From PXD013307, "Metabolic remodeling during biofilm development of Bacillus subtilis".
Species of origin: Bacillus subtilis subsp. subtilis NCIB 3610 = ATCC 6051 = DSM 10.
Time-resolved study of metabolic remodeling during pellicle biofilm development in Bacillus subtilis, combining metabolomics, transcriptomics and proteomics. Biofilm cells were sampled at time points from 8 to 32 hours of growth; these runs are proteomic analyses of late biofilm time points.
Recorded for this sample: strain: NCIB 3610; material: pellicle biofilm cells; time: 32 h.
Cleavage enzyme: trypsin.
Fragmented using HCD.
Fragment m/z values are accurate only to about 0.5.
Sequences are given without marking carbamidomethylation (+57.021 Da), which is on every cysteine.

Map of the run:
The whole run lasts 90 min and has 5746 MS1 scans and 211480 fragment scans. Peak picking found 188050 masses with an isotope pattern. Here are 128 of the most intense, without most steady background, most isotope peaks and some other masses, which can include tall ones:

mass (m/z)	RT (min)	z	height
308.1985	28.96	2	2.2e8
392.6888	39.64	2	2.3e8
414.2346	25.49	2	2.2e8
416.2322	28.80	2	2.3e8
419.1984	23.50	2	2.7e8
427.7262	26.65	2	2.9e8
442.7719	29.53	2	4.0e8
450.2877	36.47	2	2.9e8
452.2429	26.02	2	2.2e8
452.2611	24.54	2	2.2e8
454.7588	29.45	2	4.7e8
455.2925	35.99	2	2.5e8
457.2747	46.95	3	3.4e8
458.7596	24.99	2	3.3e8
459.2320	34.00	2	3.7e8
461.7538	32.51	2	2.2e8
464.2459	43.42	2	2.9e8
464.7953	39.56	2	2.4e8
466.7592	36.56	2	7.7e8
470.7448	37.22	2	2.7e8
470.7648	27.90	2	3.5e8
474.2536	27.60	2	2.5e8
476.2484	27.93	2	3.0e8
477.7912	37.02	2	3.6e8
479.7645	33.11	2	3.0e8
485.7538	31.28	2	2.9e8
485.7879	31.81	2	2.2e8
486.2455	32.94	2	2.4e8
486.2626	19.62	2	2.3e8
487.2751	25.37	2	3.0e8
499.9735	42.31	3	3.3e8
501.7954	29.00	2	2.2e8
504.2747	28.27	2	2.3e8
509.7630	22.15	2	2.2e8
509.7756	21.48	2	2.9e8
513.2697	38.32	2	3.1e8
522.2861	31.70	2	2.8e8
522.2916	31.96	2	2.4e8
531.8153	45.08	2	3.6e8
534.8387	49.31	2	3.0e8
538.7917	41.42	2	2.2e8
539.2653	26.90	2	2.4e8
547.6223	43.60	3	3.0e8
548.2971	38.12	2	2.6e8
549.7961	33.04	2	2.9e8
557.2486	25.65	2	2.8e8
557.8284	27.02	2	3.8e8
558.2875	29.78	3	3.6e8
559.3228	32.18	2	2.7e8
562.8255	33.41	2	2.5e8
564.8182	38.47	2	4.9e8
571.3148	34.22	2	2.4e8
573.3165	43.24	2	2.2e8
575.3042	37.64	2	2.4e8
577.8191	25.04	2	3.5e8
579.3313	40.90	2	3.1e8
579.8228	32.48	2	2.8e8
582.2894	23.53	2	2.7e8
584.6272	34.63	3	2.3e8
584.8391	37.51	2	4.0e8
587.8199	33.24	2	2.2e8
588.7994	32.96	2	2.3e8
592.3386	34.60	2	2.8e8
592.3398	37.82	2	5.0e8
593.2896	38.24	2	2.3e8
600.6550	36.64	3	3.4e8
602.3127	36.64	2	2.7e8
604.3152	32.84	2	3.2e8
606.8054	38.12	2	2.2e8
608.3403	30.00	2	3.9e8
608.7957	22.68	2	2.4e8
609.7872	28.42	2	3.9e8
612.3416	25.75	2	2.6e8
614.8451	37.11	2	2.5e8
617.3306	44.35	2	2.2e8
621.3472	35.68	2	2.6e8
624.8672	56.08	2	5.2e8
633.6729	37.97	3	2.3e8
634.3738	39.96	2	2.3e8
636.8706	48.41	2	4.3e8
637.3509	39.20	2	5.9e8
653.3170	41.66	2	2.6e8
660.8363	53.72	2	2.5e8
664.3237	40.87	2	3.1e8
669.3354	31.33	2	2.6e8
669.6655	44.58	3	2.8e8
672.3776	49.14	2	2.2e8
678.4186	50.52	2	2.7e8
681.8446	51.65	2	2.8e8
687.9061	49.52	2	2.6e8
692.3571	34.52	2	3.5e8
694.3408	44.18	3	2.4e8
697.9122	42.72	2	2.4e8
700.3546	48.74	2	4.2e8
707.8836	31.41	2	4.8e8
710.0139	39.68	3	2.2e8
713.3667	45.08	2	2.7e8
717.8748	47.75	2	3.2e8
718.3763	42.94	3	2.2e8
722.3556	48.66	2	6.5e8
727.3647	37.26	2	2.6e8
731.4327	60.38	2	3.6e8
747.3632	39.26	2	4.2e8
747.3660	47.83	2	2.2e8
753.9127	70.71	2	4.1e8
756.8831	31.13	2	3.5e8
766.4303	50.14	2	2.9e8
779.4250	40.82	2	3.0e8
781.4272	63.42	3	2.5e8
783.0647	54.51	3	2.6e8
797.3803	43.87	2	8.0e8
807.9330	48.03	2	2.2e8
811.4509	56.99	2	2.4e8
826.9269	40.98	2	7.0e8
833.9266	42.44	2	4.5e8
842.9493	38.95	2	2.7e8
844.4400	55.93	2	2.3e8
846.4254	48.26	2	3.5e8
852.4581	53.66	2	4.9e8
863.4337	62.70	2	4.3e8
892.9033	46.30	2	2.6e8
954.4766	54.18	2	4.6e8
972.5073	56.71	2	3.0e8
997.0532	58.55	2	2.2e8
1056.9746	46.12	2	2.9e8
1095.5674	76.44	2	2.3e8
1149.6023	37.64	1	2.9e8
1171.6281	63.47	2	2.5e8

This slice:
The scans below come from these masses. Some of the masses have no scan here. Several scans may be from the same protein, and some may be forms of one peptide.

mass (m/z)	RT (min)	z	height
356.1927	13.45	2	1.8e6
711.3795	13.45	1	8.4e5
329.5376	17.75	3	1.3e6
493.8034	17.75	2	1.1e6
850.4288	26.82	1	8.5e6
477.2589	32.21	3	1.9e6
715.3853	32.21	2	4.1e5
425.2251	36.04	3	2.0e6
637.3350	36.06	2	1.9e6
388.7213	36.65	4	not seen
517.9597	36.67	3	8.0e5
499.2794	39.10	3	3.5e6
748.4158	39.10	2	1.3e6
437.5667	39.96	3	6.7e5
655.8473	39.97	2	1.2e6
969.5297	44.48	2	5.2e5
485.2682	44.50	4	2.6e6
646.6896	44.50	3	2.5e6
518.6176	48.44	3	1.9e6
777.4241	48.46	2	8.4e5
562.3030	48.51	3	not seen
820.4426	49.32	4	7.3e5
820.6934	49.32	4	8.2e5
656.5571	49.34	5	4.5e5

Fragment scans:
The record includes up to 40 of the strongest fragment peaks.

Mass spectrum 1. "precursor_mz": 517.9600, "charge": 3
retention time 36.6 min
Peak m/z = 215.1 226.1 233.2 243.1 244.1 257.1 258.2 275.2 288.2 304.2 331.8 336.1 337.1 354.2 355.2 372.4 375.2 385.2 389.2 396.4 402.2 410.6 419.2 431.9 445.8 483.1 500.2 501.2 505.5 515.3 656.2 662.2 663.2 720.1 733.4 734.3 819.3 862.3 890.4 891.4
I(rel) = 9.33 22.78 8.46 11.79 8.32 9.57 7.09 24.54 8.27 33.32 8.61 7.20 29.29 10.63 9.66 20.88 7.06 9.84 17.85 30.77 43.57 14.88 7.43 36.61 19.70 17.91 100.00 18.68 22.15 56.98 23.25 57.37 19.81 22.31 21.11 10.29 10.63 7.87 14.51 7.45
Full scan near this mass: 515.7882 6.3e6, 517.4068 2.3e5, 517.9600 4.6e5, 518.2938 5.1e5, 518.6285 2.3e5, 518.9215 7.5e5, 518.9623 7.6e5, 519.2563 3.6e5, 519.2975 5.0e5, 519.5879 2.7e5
Call: LKREEYAFLNLR (confidence 99%)
From: Ribosomal large subunit pseudouridine synthase B (rluB, P35159)
Marked peaks:
m/z 662.2: y(5)
m/z 515.3: y(4)
m/z 402.2: y(3)
m/z 656.2: b(5) or y(10)++
m/z 720.1: y(11)++
m/z 733.4: y(6)
m/z 663.2: y(5) 13C
m/z 445.8: b(7)++
m/z 410.6: b(6)++
m/z 890.4: b(7)
m/z 819.3: b(6)
m/z 734.3: y(6) 13C
m/z 331.8: y(5)++
m/z 288.2: y(2)
m/z 891.4: b(7) 13C

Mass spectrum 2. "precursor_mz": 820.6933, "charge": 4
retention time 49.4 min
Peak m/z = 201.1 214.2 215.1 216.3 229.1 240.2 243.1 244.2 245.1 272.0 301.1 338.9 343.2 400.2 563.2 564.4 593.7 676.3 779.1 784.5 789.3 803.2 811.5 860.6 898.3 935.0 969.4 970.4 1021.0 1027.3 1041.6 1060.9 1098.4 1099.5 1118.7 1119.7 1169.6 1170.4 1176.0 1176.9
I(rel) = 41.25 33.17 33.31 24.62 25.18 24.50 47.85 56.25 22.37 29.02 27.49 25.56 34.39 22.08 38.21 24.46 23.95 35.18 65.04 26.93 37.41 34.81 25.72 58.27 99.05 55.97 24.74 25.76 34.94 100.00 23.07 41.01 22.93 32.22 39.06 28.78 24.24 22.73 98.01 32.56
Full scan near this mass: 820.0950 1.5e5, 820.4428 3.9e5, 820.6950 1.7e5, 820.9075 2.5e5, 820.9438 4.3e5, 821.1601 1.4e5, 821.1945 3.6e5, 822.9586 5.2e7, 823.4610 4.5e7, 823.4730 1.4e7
Call: VTGSDQIEVNGLKVEREEPVYFLLYKPR isolated at M+1 (confidence 55%) or VTGSDQIEVN[Deamidated]GLKVEREEPVYFLLYKPR (confidence 35%)
From: Ribosomal large subunit pseudouridine synthase B (rluB, P35159)
Marked peaks for the leading candidate:
m/z 1176.0: y(19)++
m/z 201.1: b(2)
m/z 1060.9: y(27)+++
m/z 1118.7: y(18)++
m/z 563.2: y(4)
m/z 789.3: y(6)
m/z 676.3: y(5)
m/z 1099.5: y(8)
m/z 272.0: y(2)
m/z 338.9: y(5)++
m/z 969.4: y(15)++
m/z 400.2: y(3)

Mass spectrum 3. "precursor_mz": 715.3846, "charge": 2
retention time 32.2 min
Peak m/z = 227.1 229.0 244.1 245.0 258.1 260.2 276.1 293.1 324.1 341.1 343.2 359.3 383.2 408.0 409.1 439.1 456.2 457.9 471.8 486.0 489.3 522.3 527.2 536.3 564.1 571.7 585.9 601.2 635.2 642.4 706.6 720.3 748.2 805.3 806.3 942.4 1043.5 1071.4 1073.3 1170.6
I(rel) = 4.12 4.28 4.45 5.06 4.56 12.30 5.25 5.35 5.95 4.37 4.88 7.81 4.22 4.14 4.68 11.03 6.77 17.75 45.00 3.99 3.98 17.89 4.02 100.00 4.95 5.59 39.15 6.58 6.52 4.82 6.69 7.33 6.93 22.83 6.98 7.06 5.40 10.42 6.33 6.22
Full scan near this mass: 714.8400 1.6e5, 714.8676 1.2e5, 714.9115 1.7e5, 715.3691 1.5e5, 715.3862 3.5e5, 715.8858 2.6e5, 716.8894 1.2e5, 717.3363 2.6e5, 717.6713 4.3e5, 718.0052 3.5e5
Call: RMFEAIGHEVIK (confidence 99%)
From: Ribosomal large subunit pseudouridine synthase B (rluB, P35159)
Marked peaks:
m/z 536.3: b(9)++ or a(4)
m/z 471.8: b(8)++
m/z 585.9: b(10)++
m/z 805.3: b(7)
m/z 260.2: y(2) or a(2)
m/z 1071.4: b(9)
m/z 359.3: y(3)
m/z 720.3: a(6)
m/z 942.4: b(8)
m/z 806.3: b(7) 13C
m/z 748.2: b(6)
m/z 635.2: b(5)
m/z 1170.6: b(10)
m/z 1043.5: a(9)
m/z 564.1: b(4)

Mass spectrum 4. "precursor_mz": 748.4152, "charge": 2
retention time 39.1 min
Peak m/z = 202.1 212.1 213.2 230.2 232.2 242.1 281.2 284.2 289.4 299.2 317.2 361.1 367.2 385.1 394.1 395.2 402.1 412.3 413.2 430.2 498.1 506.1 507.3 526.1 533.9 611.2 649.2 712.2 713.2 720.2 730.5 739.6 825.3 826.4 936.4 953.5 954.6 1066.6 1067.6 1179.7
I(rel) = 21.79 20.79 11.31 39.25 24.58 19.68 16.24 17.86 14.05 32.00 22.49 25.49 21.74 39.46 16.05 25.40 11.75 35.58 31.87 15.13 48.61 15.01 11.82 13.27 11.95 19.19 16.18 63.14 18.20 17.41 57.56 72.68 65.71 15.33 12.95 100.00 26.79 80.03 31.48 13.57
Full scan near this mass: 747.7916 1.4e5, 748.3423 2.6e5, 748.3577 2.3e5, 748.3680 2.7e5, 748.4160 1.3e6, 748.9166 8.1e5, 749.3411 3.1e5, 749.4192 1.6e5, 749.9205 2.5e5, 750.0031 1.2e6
Call: QTSIIQLTIHEGR (confidence 99%)
From: Ribosomal large subunit pseudouridine synthase B (rluB, P35159)
Marked peaks:
m/z 953.5: y(8)
m/z 1066.6: y(9)
m/z 739.6: p-H2O++
m/z 825.3: y(7)
m/z 712.2: y(6)
m/z 498.1: y(4)
m/z 230.2: b(2)
m/z 412.3: b(4)-H2O
m/z 299.2: b(3)-H2O
m/z 1067.6: y(9) 13C
m/z 954.6: y(8) 13C
m/z 361.1: y(3)
m/z 232.2: y(2)
m/z 317.2: b(3)
m/z 202.1: a(2)
m/z 212.1: b(2)-H2O
m/z 611.2: y(5)
m/z 713.2: y(6) 13C
m/z 826.4: y(7) 13C
m/z 430.2: b(4)
m/z 1179.7: y(10)
m/z 526.1: b(5)-NH3
m/z 936.4: y(8)-NH3
m/z 533.9: y(9)++
m/z 402.1: a(4)

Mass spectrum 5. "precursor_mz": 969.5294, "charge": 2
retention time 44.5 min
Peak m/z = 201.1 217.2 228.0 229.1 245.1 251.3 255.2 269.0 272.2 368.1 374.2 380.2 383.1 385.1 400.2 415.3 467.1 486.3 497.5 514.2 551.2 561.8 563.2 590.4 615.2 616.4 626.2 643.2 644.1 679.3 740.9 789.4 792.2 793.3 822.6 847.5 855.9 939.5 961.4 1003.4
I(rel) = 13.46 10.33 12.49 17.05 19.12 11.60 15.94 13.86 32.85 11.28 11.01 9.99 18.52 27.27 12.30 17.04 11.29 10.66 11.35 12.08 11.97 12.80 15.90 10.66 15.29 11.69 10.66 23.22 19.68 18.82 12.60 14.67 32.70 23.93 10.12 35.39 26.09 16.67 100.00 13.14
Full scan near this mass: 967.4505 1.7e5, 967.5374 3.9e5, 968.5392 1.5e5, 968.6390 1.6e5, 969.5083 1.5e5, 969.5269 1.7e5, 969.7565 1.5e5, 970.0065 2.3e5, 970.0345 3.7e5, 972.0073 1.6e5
Call: VEREEPVYFLLYKPR (confidence 99%)
From: Ribosomal large subunit pseudouridine synthase B (rluB, P35159)
Marked peaks:
m/z 961.4: p-NH3++
m/z 272.2: y(2)
m/z 385.1: b(3)
m/z 643.2: b(5)
m/z 383.1: y(3)-NH3
m/z 229.1: b(2)
m/z 563.2: y(4)
m/z 615.2: a(5)
m/z 789.4: y(6)
m/z 201.1: a(2)
m/z 400.2: y(3)
m/z 514.2: b(4)
m/z 368.1: b(3)-NH3
m/z 486.3: a(4)
m/z 626.2: b(5)-NH3

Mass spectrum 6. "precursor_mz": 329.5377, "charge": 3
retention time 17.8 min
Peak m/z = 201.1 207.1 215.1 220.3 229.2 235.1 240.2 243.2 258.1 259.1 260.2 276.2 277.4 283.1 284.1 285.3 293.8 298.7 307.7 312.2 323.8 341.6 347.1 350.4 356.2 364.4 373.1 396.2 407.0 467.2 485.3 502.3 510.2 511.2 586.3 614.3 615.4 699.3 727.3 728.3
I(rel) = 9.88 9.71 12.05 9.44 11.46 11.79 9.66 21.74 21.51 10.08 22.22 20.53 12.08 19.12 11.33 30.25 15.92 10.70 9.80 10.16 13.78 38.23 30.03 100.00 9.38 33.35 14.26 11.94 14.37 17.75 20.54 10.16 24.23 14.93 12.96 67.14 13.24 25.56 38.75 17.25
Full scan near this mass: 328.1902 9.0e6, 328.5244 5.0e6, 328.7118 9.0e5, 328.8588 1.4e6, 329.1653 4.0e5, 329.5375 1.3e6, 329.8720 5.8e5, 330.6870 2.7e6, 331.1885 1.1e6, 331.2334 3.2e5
Call: RKAEELIK (confidence 99%)
From: Ribosomal large subunit pseudouridine synthase B (rluB, P35159)
Marked peaks:
m/z 614.3: b(5)
m/z 727.3: b(6)
m/z 364.4: b(6)++
m/z 285.3: b(2)
m/z 260.2: y(2)
m/z 485.3: b(4)
m/z 467.2: b(4)-H2O
m/z 728.3: b(6) 13C
m/z 373.1: y(3)
m/z 323.8: p-H2O+++
m/z 615.4: b(5) 13C
m/z 502.3: y(4)
m/z 356.2: b(3)

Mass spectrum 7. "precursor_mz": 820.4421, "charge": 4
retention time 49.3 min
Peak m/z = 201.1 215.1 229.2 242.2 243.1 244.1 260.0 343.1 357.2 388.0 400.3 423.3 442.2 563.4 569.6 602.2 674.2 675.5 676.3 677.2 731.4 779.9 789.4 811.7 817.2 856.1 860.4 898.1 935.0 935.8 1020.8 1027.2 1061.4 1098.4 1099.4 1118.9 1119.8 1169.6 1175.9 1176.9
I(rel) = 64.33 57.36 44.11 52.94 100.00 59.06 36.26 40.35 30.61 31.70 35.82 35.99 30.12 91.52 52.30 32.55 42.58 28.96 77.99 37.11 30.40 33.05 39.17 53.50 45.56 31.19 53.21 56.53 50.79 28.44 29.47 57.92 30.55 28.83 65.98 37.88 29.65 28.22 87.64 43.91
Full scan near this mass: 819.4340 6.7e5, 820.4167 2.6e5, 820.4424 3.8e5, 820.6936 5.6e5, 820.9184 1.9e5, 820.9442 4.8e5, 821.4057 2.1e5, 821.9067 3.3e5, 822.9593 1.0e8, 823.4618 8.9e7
Compared with scan 5, this peptide measures about 1340.70 Da heavier. Shared peaks include that scan's y(3), y(4) and y(6).
Call: VTGSDQIEVNGLKVEREEPVYFLLYKPR (confidence 90%)
From: Ribosomal large subunit pseudouridine synthase B (rluB, P35159)
Marked peaks:
m/z 563.4: y(4)
m/z 1175.9: y(19)++
m/z 676.3: y(5)
m/z 1099.4: y(8)
m/z 201.1: b(2)
m/z 1027.2: y(26)+++
m/z 898.1: y(22)+++
m/z 860.4: y(21)+++
m/z 817.2: y(20)+++
m/z 789.4: y(6)
m/z 1118.9: y(18)++
m/z 677.2: y(5) 13C
m/z 400.3: y(3)
m/z 1020.8: y(26)-H2O+++

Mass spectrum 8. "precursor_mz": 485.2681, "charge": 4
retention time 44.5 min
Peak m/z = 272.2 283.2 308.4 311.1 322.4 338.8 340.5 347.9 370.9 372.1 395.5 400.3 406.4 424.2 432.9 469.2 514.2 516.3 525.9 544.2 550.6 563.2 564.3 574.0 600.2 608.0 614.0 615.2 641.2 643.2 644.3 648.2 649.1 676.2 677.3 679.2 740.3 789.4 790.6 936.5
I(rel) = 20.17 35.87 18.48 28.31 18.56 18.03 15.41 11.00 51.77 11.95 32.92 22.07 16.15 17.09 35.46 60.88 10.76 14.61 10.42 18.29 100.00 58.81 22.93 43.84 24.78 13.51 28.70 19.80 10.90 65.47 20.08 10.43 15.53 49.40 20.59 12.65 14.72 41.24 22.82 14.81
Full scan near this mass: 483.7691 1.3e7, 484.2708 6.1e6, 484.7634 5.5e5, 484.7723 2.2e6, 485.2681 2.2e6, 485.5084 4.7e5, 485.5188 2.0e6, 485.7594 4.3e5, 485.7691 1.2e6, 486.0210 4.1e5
The same neutral mass as scan 5, in a different charge state and at about the same time. Recurring here: scan 5's b(4), b(5), y(2), y(3), y(4) and y(6).
Call: VEREEPVYFLLYKPR (confidence 99%)
From: Ribosomal large subunit pseudouridine synthase B (rluB, P35159)
Marked peaks:
m/z 550.6: y(8)++
m/z 643.2: b(5)
m/z 469.2: y(7)++
m/z 563.2: y(4)
m/z 370.9: b(6)++
m/z 676.2: y(5)
m/z 789.4: y(6)
m/z 432.9: y(10)+++
m/z 600.2: y(9)++
m/z 564.3: y(4) 13C
m/z 790.6: y(6) 13C
m/z 400.3: y(3)
m/z 677.3: y(5) 13C
m/z 272.2: y(2)
m/z 644.3: b(5) 13C
m/z 615.2: a(5)
m/z 338.8: y(5)++
m/z 936.5: y(7)
m/z 740.3: b(6)
m/z 514.2: b(4)
m/z 648.2: y(10)++

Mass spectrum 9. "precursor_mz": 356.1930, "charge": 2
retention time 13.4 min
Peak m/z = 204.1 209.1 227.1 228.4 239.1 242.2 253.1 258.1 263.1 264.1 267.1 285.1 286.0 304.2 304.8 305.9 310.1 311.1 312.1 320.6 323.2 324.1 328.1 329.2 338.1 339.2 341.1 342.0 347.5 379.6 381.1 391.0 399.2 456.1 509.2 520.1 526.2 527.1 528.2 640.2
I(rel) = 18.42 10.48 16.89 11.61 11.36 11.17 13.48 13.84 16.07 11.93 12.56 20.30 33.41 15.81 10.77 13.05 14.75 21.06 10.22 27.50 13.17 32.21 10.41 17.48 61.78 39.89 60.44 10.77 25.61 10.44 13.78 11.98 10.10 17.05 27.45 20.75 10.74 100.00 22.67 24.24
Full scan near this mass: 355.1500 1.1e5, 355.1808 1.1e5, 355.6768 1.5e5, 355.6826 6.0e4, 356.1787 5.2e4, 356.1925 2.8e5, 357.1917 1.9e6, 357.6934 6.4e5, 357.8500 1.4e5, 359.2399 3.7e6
Call: ALADHGK (confidence 90%)
From: Ribosomal large subunit pseudouridine synthase B (rluB, P35159)
Marked peaks:
m/z 527.1: y(5)
m/z 341.1: y(3)
m/z 324.1: y(3)-NH3
m/z 320.6: y(6)++
m/z 509.2: y(5)-H2O
m/z 640.2: y(6)
m/z 528.2: y(5) 13C
m/z 204.1: y(2)
m/z 456.1: y(4)

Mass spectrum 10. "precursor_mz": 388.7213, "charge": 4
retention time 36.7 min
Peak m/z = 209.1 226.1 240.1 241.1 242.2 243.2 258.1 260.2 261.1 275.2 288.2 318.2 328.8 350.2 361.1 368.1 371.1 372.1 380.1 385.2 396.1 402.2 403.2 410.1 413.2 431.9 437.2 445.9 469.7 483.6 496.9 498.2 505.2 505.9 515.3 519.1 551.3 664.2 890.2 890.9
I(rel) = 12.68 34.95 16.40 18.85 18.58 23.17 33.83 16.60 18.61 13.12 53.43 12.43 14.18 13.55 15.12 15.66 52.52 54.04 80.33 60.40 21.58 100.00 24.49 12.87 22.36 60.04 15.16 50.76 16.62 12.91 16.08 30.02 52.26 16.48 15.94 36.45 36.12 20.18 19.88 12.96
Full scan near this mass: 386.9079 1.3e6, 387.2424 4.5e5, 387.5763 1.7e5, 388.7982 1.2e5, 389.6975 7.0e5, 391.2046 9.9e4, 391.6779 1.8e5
Same neutral mass as scan 1, at another charge and at about the same time. Recurring here: scan 1's b(6)++, b(7)++, y(2), y(3) and y(4).
Call: LKREEYAFLNLR (confidence 99%)
From: Ribosomal large subunit pseudouridine synthase B (rluB, P35159)
Marked peaks:
m/z 402.2: y(3)
m/z 288.2: y(2)
m/z 445.9: b(7)++
m/z 519.1: b(8)++
m/z 258.1: y(4)++
m/z 403.2: y(3) 13C
m/z 515.3: y(4)
m/z 328.8: b(5)++
m/z 410.1: b(6)++

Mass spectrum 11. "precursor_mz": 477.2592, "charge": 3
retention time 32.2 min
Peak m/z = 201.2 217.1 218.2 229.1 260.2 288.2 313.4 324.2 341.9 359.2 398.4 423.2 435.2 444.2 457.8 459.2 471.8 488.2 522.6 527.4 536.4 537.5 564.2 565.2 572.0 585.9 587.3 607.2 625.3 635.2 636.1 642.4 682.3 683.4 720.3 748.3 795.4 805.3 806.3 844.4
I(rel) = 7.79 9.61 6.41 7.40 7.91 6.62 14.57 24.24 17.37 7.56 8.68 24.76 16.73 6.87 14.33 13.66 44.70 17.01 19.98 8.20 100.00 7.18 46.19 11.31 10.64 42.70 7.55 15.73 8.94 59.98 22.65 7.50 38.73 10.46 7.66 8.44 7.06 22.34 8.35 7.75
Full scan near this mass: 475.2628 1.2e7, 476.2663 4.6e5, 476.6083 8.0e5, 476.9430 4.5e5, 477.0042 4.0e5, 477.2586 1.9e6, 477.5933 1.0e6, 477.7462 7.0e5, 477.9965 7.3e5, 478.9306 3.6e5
The same neutral mass as scan 3, in a different charge state and at about the same time. The peaks in common include that scan's b(4), b(5), b(6), b(7), b(8)++, b(10)++ and y(3).
Call: RMFEAIGHEVIK (confidence 99%)
From: Ribosomal large subunit pseudouridine synthase B (rluB, P35159)
Marked peaks:
m/z 536.4: b(9)++
m/z 635.2: b(5)
m/z 564.2: b(4)
m/z 471.8: b(8)++
m/z 585.9: b(10)++
m/z 682.3: y(6)
m/z 636.1: b(5) 13C
m/z 805.3: b(7)
m/z 341.9: y(6)++
m/z 488.2: y(4)
m/z 435.2: b(3)
m/z 607.2: y(5)-H2O or a(5)
m/z 313.4: y(5)++
m/z 565.2: b(4) 13C
m/z 572.0: y(10)++
m/z 683.4: y(6) 13C
m/z 625.3: y(5)
m/z 398.4: y(7)++
m/z 748.3: b(6)
m/z 806.3: b(7) 13C
m/z 359.2: y(3)
m/z 642.4: b(11)++
m/z 795.4: y(7)
m/z 288.2: b(2)

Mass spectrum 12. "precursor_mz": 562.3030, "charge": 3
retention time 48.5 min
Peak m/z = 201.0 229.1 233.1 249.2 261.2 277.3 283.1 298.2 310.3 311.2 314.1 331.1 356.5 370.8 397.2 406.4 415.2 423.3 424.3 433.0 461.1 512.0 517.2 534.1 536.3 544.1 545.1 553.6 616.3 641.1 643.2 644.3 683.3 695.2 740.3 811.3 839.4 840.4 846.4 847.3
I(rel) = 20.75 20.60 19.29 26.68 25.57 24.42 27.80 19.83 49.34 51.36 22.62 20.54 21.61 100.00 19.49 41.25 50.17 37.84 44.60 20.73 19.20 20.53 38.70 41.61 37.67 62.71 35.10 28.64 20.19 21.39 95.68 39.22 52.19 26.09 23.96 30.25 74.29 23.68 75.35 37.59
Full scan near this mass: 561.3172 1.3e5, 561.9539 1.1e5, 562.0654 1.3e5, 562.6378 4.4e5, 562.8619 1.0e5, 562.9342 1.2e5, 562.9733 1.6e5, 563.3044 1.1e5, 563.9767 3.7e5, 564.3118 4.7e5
Compared with scan 8, the neutral mass is about 253.16 Da lighter. Recurring here: that scan's b(5), b(6) and b(6)++. Moved by the same mass: that scan's y(4) to 310.3 (y(2) here), y(5) to 423.3 (y(3) here), y(6) to 536.3 (y(4) here), y(7) to 683.3 (y(5) here).
Call: VEREEPVYFLLYK (confidence 99%)
From: Ribosomal large subunit pseudouridine synthase B (rluB, P35159)
Marked peaks:
m/z 370.8: b(6)++
m/z 643.2: b(5)
m/z 846.4: y(6)
m/z 839.4: b(7)
m/z 683.3: y(5)
m/z 310.3: y(2)
m/z 644.3: b(5) 13C
m/z 423.3: y(3)
m/z 536.3: y(4)
m/z 847.3: y(6) 13C
m/z 740.3: b(6)
m/z 840.4: b(7) 13C
m/z 201.0: a(2)
m/z 229.1: b(2)

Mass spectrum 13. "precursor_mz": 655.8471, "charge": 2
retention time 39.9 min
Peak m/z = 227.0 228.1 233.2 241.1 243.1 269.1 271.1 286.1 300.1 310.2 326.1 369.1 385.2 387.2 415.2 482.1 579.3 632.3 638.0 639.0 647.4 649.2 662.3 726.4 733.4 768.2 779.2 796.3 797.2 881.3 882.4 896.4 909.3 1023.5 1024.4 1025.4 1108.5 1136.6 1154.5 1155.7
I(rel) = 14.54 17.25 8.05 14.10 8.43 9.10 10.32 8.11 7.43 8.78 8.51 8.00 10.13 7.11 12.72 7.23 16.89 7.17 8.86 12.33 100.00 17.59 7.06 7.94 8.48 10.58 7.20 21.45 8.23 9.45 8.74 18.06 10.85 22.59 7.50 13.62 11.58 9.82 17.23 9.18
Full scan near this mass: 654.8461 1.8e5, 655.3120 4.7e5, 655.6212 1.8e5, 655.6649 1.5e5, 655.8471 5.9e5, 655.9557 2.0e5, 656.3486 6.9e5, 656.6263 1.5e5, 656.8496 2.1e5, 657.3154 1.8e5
Relative to scan 1, the neutral mass is about 241.18 Da lighter. Shared peaks include scan 1's y(5) and y(6). Moved by the same mass: that scan's b(7) to 649.2 (b(5) here).
Call: REEYAFLNLR (confidence 99%)
From: Ribosomal large subunit pseudouridine synthase B (rluB, P35159)
Marked peaks:
m/z 1023.5: b(8)
m/z 796.3: b(6)
m/z 896.4: y(7)
m/z 649.2: b(5)
m/z 1154.5: y(9)
m/z 1025.4: y(8)
m/z 415.2: b(3)
m/z 909.3: b(7)
m/z 271.1: y(2)-NH3
m/z 385.2: y(3)-NH3
m/z 1136.6: b(9)
m/z 1155.7: y(9) 13C
m/z 269.1: b(2)-NH3
m/z 733.4: y(6)
m/z 797.2: b(6) 13C
m/z 286.1: b(2)
m/z 1024.4: b(8) 13C
m/z 779.2: b(6)-NH3
m/z 632.3: b(5)-NH3
m/z 387.2: a(3)
m/z 662.3: y(5)

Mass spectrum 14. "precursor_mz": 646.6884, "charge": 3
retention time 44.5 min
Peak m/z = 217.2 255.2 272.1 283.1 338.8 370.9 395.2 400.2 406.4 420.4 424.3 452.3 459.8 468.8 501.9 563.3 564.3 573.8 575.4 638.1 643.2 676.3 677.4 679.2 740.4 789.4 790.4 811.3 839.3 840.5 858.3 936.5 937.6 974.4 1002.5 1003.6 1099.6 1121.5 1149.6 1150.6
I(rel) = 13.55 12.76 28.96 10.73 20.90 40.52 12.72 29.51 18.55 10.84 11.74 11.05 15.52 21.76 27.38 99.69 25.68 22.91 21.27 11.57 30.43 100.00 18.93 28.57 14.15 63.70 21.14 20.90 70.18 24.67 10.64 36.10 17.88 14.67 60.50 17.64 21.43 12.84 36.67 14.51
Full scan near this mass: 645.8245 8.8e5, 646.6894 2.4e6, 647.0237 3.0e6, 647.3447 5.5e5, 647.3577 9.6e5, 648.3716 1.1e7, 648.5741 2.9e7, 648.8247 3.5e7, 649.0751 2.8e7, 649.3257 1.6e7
The same neutral mass as scan 8, at another charge and at about the same time. Recurring here: that scan's y(2), y(3), y(4), y(5), y(5)++, y(6), y(7) and y(7)++.
Call: VEREEPVYFLLYKPR (confidence 99%)
From: Ribosomal large subunit pseudouridine synthase B (rluB, P35159)
Marked peaks:
m/z 676.3: y(5)
m/z 563.3: y(4)
m/z 839.3: b(7)
m/z 789.4: y(6)
m/z 1002.5: b(8)
m/z 370.9: b(6)++
m/z 1149.6: b(9)
m/z 936.5: y(7)
m/z 643.2: b(5)
m/z 400.2: y(3)
m/z 272.1: y(2)
m/z 501.9: b(8)++
m/z 564.3: y(4) 13C
m/z 840.5: b(7) 13C
m/z 468.8: y(7)++
m/z 1099.6: y(8)
m/z 575.4: b(9)++
m/z 790.4: y(6) 13C
m/z 338.8: y(5)++
m/z 677.4: y(5) 13C
m/z 937.6: y(7) 13C
m/z 1003.6: b(8) 13C
m/z 1150.6: b(9) 13C
m/z 740.4: b(6)
m/z 255.2: y(2)-NH3
m/z 395.2: y(6)++
m/z 420.4: b(7)++

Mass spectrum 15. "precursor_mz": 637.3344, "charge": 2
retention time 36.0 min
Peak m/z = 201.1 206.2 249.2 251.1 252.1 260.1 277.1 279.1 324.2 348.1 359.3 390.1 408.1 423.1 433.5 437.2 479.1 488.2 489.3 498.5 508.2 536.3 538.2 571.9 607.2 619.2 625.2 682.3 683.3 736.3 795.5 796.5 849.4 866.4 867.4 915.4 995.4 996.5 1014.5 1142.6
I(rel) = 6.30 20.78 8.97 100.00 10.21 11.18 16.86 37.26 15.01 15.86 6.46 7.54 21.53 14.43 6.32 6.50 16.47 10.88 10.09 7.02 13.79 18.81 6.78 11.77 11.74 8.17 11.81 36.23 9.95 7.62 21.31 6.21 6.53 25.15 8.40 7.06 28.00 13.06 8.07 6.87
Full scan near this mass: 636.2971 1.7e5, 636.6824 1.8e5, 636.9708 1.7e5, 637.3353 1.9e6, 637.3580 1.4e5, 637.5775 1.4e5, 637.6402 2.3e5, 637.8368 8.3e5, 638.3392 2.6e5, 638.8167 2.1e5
Against scan 3, this peptide measures about 156.10 Da lighter. Shared peaks include scan 3's y(3). Moved by the same mass: scan 3's b(4) to 408.1 (b(3) here), b(5) to 479.1 (b(4) here), b(9) to 915.4 (b(8) here), b(10) to 1014.5 (b(9) here).
Call: MFEAIGHEVIK (confidence 99%)
From: Ribosomal large subunit pseudouridine synthase B (rluB, P35159)
Marked peaks:
m/z 251.1: a(2)
m/z 279.1: b(2)
m/z 682.3: y(6)
m/z 995.4: y(9)
m/z 866.4: y(8)
m/z 408.1: b(3)
m/z 795.5: y(7)
m/z 479.1: b(4)
m/z 996.5: y(9) 13C
m/z 625.2: y(5)
m/z 571.9: y(10)++
m/z 607.2: y(5)-H2O
m/z 260.1: y(2)
m/z 488.2: y(4)
m/z 683.3: y(6) 13C
m/z 867.4: y(8) 13C
m/z 1014.5: b(9)
m/z 390.1: b(3)-H2O
m/z 915.4: b(8)
m/z 1142.6: y(10)
m/z 849.4: y(8)-NH3
m/z 359.3: y(3)
m/z 796.5: y(7) 13C

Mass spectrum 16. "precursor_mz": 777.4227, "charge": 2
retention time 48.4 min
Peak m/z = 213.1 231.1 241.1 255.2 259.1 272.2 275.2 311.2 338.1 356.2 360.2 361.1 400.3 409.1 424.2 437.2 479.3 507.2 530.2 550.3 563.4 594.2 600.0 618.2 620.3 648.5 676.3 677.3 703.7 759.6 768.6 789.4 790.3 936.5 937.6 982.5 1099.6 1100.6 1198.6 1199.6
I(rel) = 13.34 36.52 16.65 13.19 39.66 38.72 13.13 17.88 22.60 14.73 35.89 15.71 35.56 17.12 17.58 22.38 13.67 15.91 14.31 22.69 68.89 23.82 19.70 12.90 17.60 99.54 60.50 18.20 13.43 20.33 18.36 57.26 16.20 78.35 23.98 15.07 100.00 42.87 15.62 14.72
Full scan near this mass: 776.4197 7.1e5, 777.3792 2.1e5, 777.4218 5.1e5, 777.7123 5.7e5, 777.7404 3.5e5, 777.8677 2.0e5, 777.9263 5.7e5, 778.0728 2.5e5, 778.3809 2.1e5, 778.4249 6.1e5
Compared with scan 8, this peptide measures about 384.21 Da lighter. The peaks in common include that scan's y(3), y(4), y(5), y(6), y(7), y(8)++, y(9)++ and y(10)++. Moved by the same mass: that scan's b(5) to 259.1 (b(2) here), b(6) to 356.2 (b(3) here).
Call: EEPVYFLLYKPR (confidence 99%)
From: Ribosomal large subunit pseudouridine synthase B (rluB, P35159)
Marked peaks:
m/z 1099.6: y(8)
m/z 648.5: y(10)++
m/z 936.5: y(7)
m/z 563.4: y(4)
m/z 676.3: y(5)
m/z 789.4: y(6)
m/z 1100.6: y(8) 13C
m/z 259.1: b(2)
m/z 272.2: y(2)
m/z 231.1: a(2)
m/z 400.3: y(3)
m/z 937.6: y(7) 13C
m/z 550.3: y(8)++
m/z 338.1: b(3)-H2O
m/z 437.2: b(4)-H2O
m/z 600.0: y(9)++
m/z 768.6: p-H2O++
m/z 677.3: y(5) 13C
m/z 241.1: b(2)-H2O
m/z 790.3: y(6) 13C
m/z 1198.6: y(9)
m/z 356.2: b(3)
m/z 1199.6: y(9) 13C
m/z 255.2: y(2)-NH3
m/z 618.2: b(5)

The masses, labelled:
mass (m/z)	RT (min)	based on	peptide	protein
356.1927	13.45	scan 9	ALADHGK	rluB
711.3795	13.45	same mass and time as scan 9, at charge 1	ALADHGK	rluB
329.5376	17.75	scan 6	RKAEELIK	rluB
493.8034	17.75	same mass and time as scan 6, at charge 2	RKAEELIK	rluB
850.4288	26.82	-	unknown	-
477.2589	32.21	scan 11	RMFEAIGHEVIK	rluB
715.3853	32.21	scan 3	RMFEAIGHEVIK	rluB
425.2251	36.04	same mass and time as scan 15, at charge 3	MFEAIGHEVIK	rluB
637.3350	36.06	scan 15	MFEAIGHEVIK	rluB
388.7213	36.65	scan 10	LKREEYAFLNLR	rluB
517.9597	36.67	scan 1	LKREEYAFLNLR	rluB
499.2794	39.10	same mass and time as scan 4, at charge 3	QTSIIQLTIHEGR	rluB
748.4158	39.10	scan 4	QTSIIQLTIHEGR	rluB
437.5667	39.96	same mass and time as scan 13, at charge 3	REEYAFLNLR	rluB
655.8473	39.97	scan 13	REEYAFLNLR	rluB
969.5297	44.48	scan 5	VEREEPVYFLLYKPR	rluB
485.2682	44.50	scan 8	VEREEPVYFLLYKPR	rluB
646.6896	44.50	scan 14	VEREEPVYFLLYKPR	rluB
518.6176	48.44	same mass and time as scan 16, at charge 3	EEPVYFLLYKPR	rluB
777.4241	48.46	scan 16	EEPVYFLLYKPR	rluB
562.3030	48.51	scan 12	VEREEPVYFLLYK	rluB
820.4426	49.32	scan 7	VTGSDQIEVNGLKVEREEPVYFLLYKPR	rluB
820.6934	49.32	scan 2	VTGSDQIEVNGLKVEREEPVYFLLYKPR isolated at M+1 (uncertain)	rluB
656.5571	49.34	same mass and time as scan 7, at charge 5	VTGSDQIEVNGLKVEREEPVYFLLYKPR	rluB

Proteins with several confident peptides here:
- Scans 1, 2, 3, 4, 5, 6, 7, 8, 9, 10, 11, 12, 13, 14, 15 and 16: 11 peptides of Ribosomal large subunit pseudouridine synthase B (rluB, P35159). These scans cover residues 17-24, 42-69, 174-186, 192-215 and 235-241 of its 244 residues.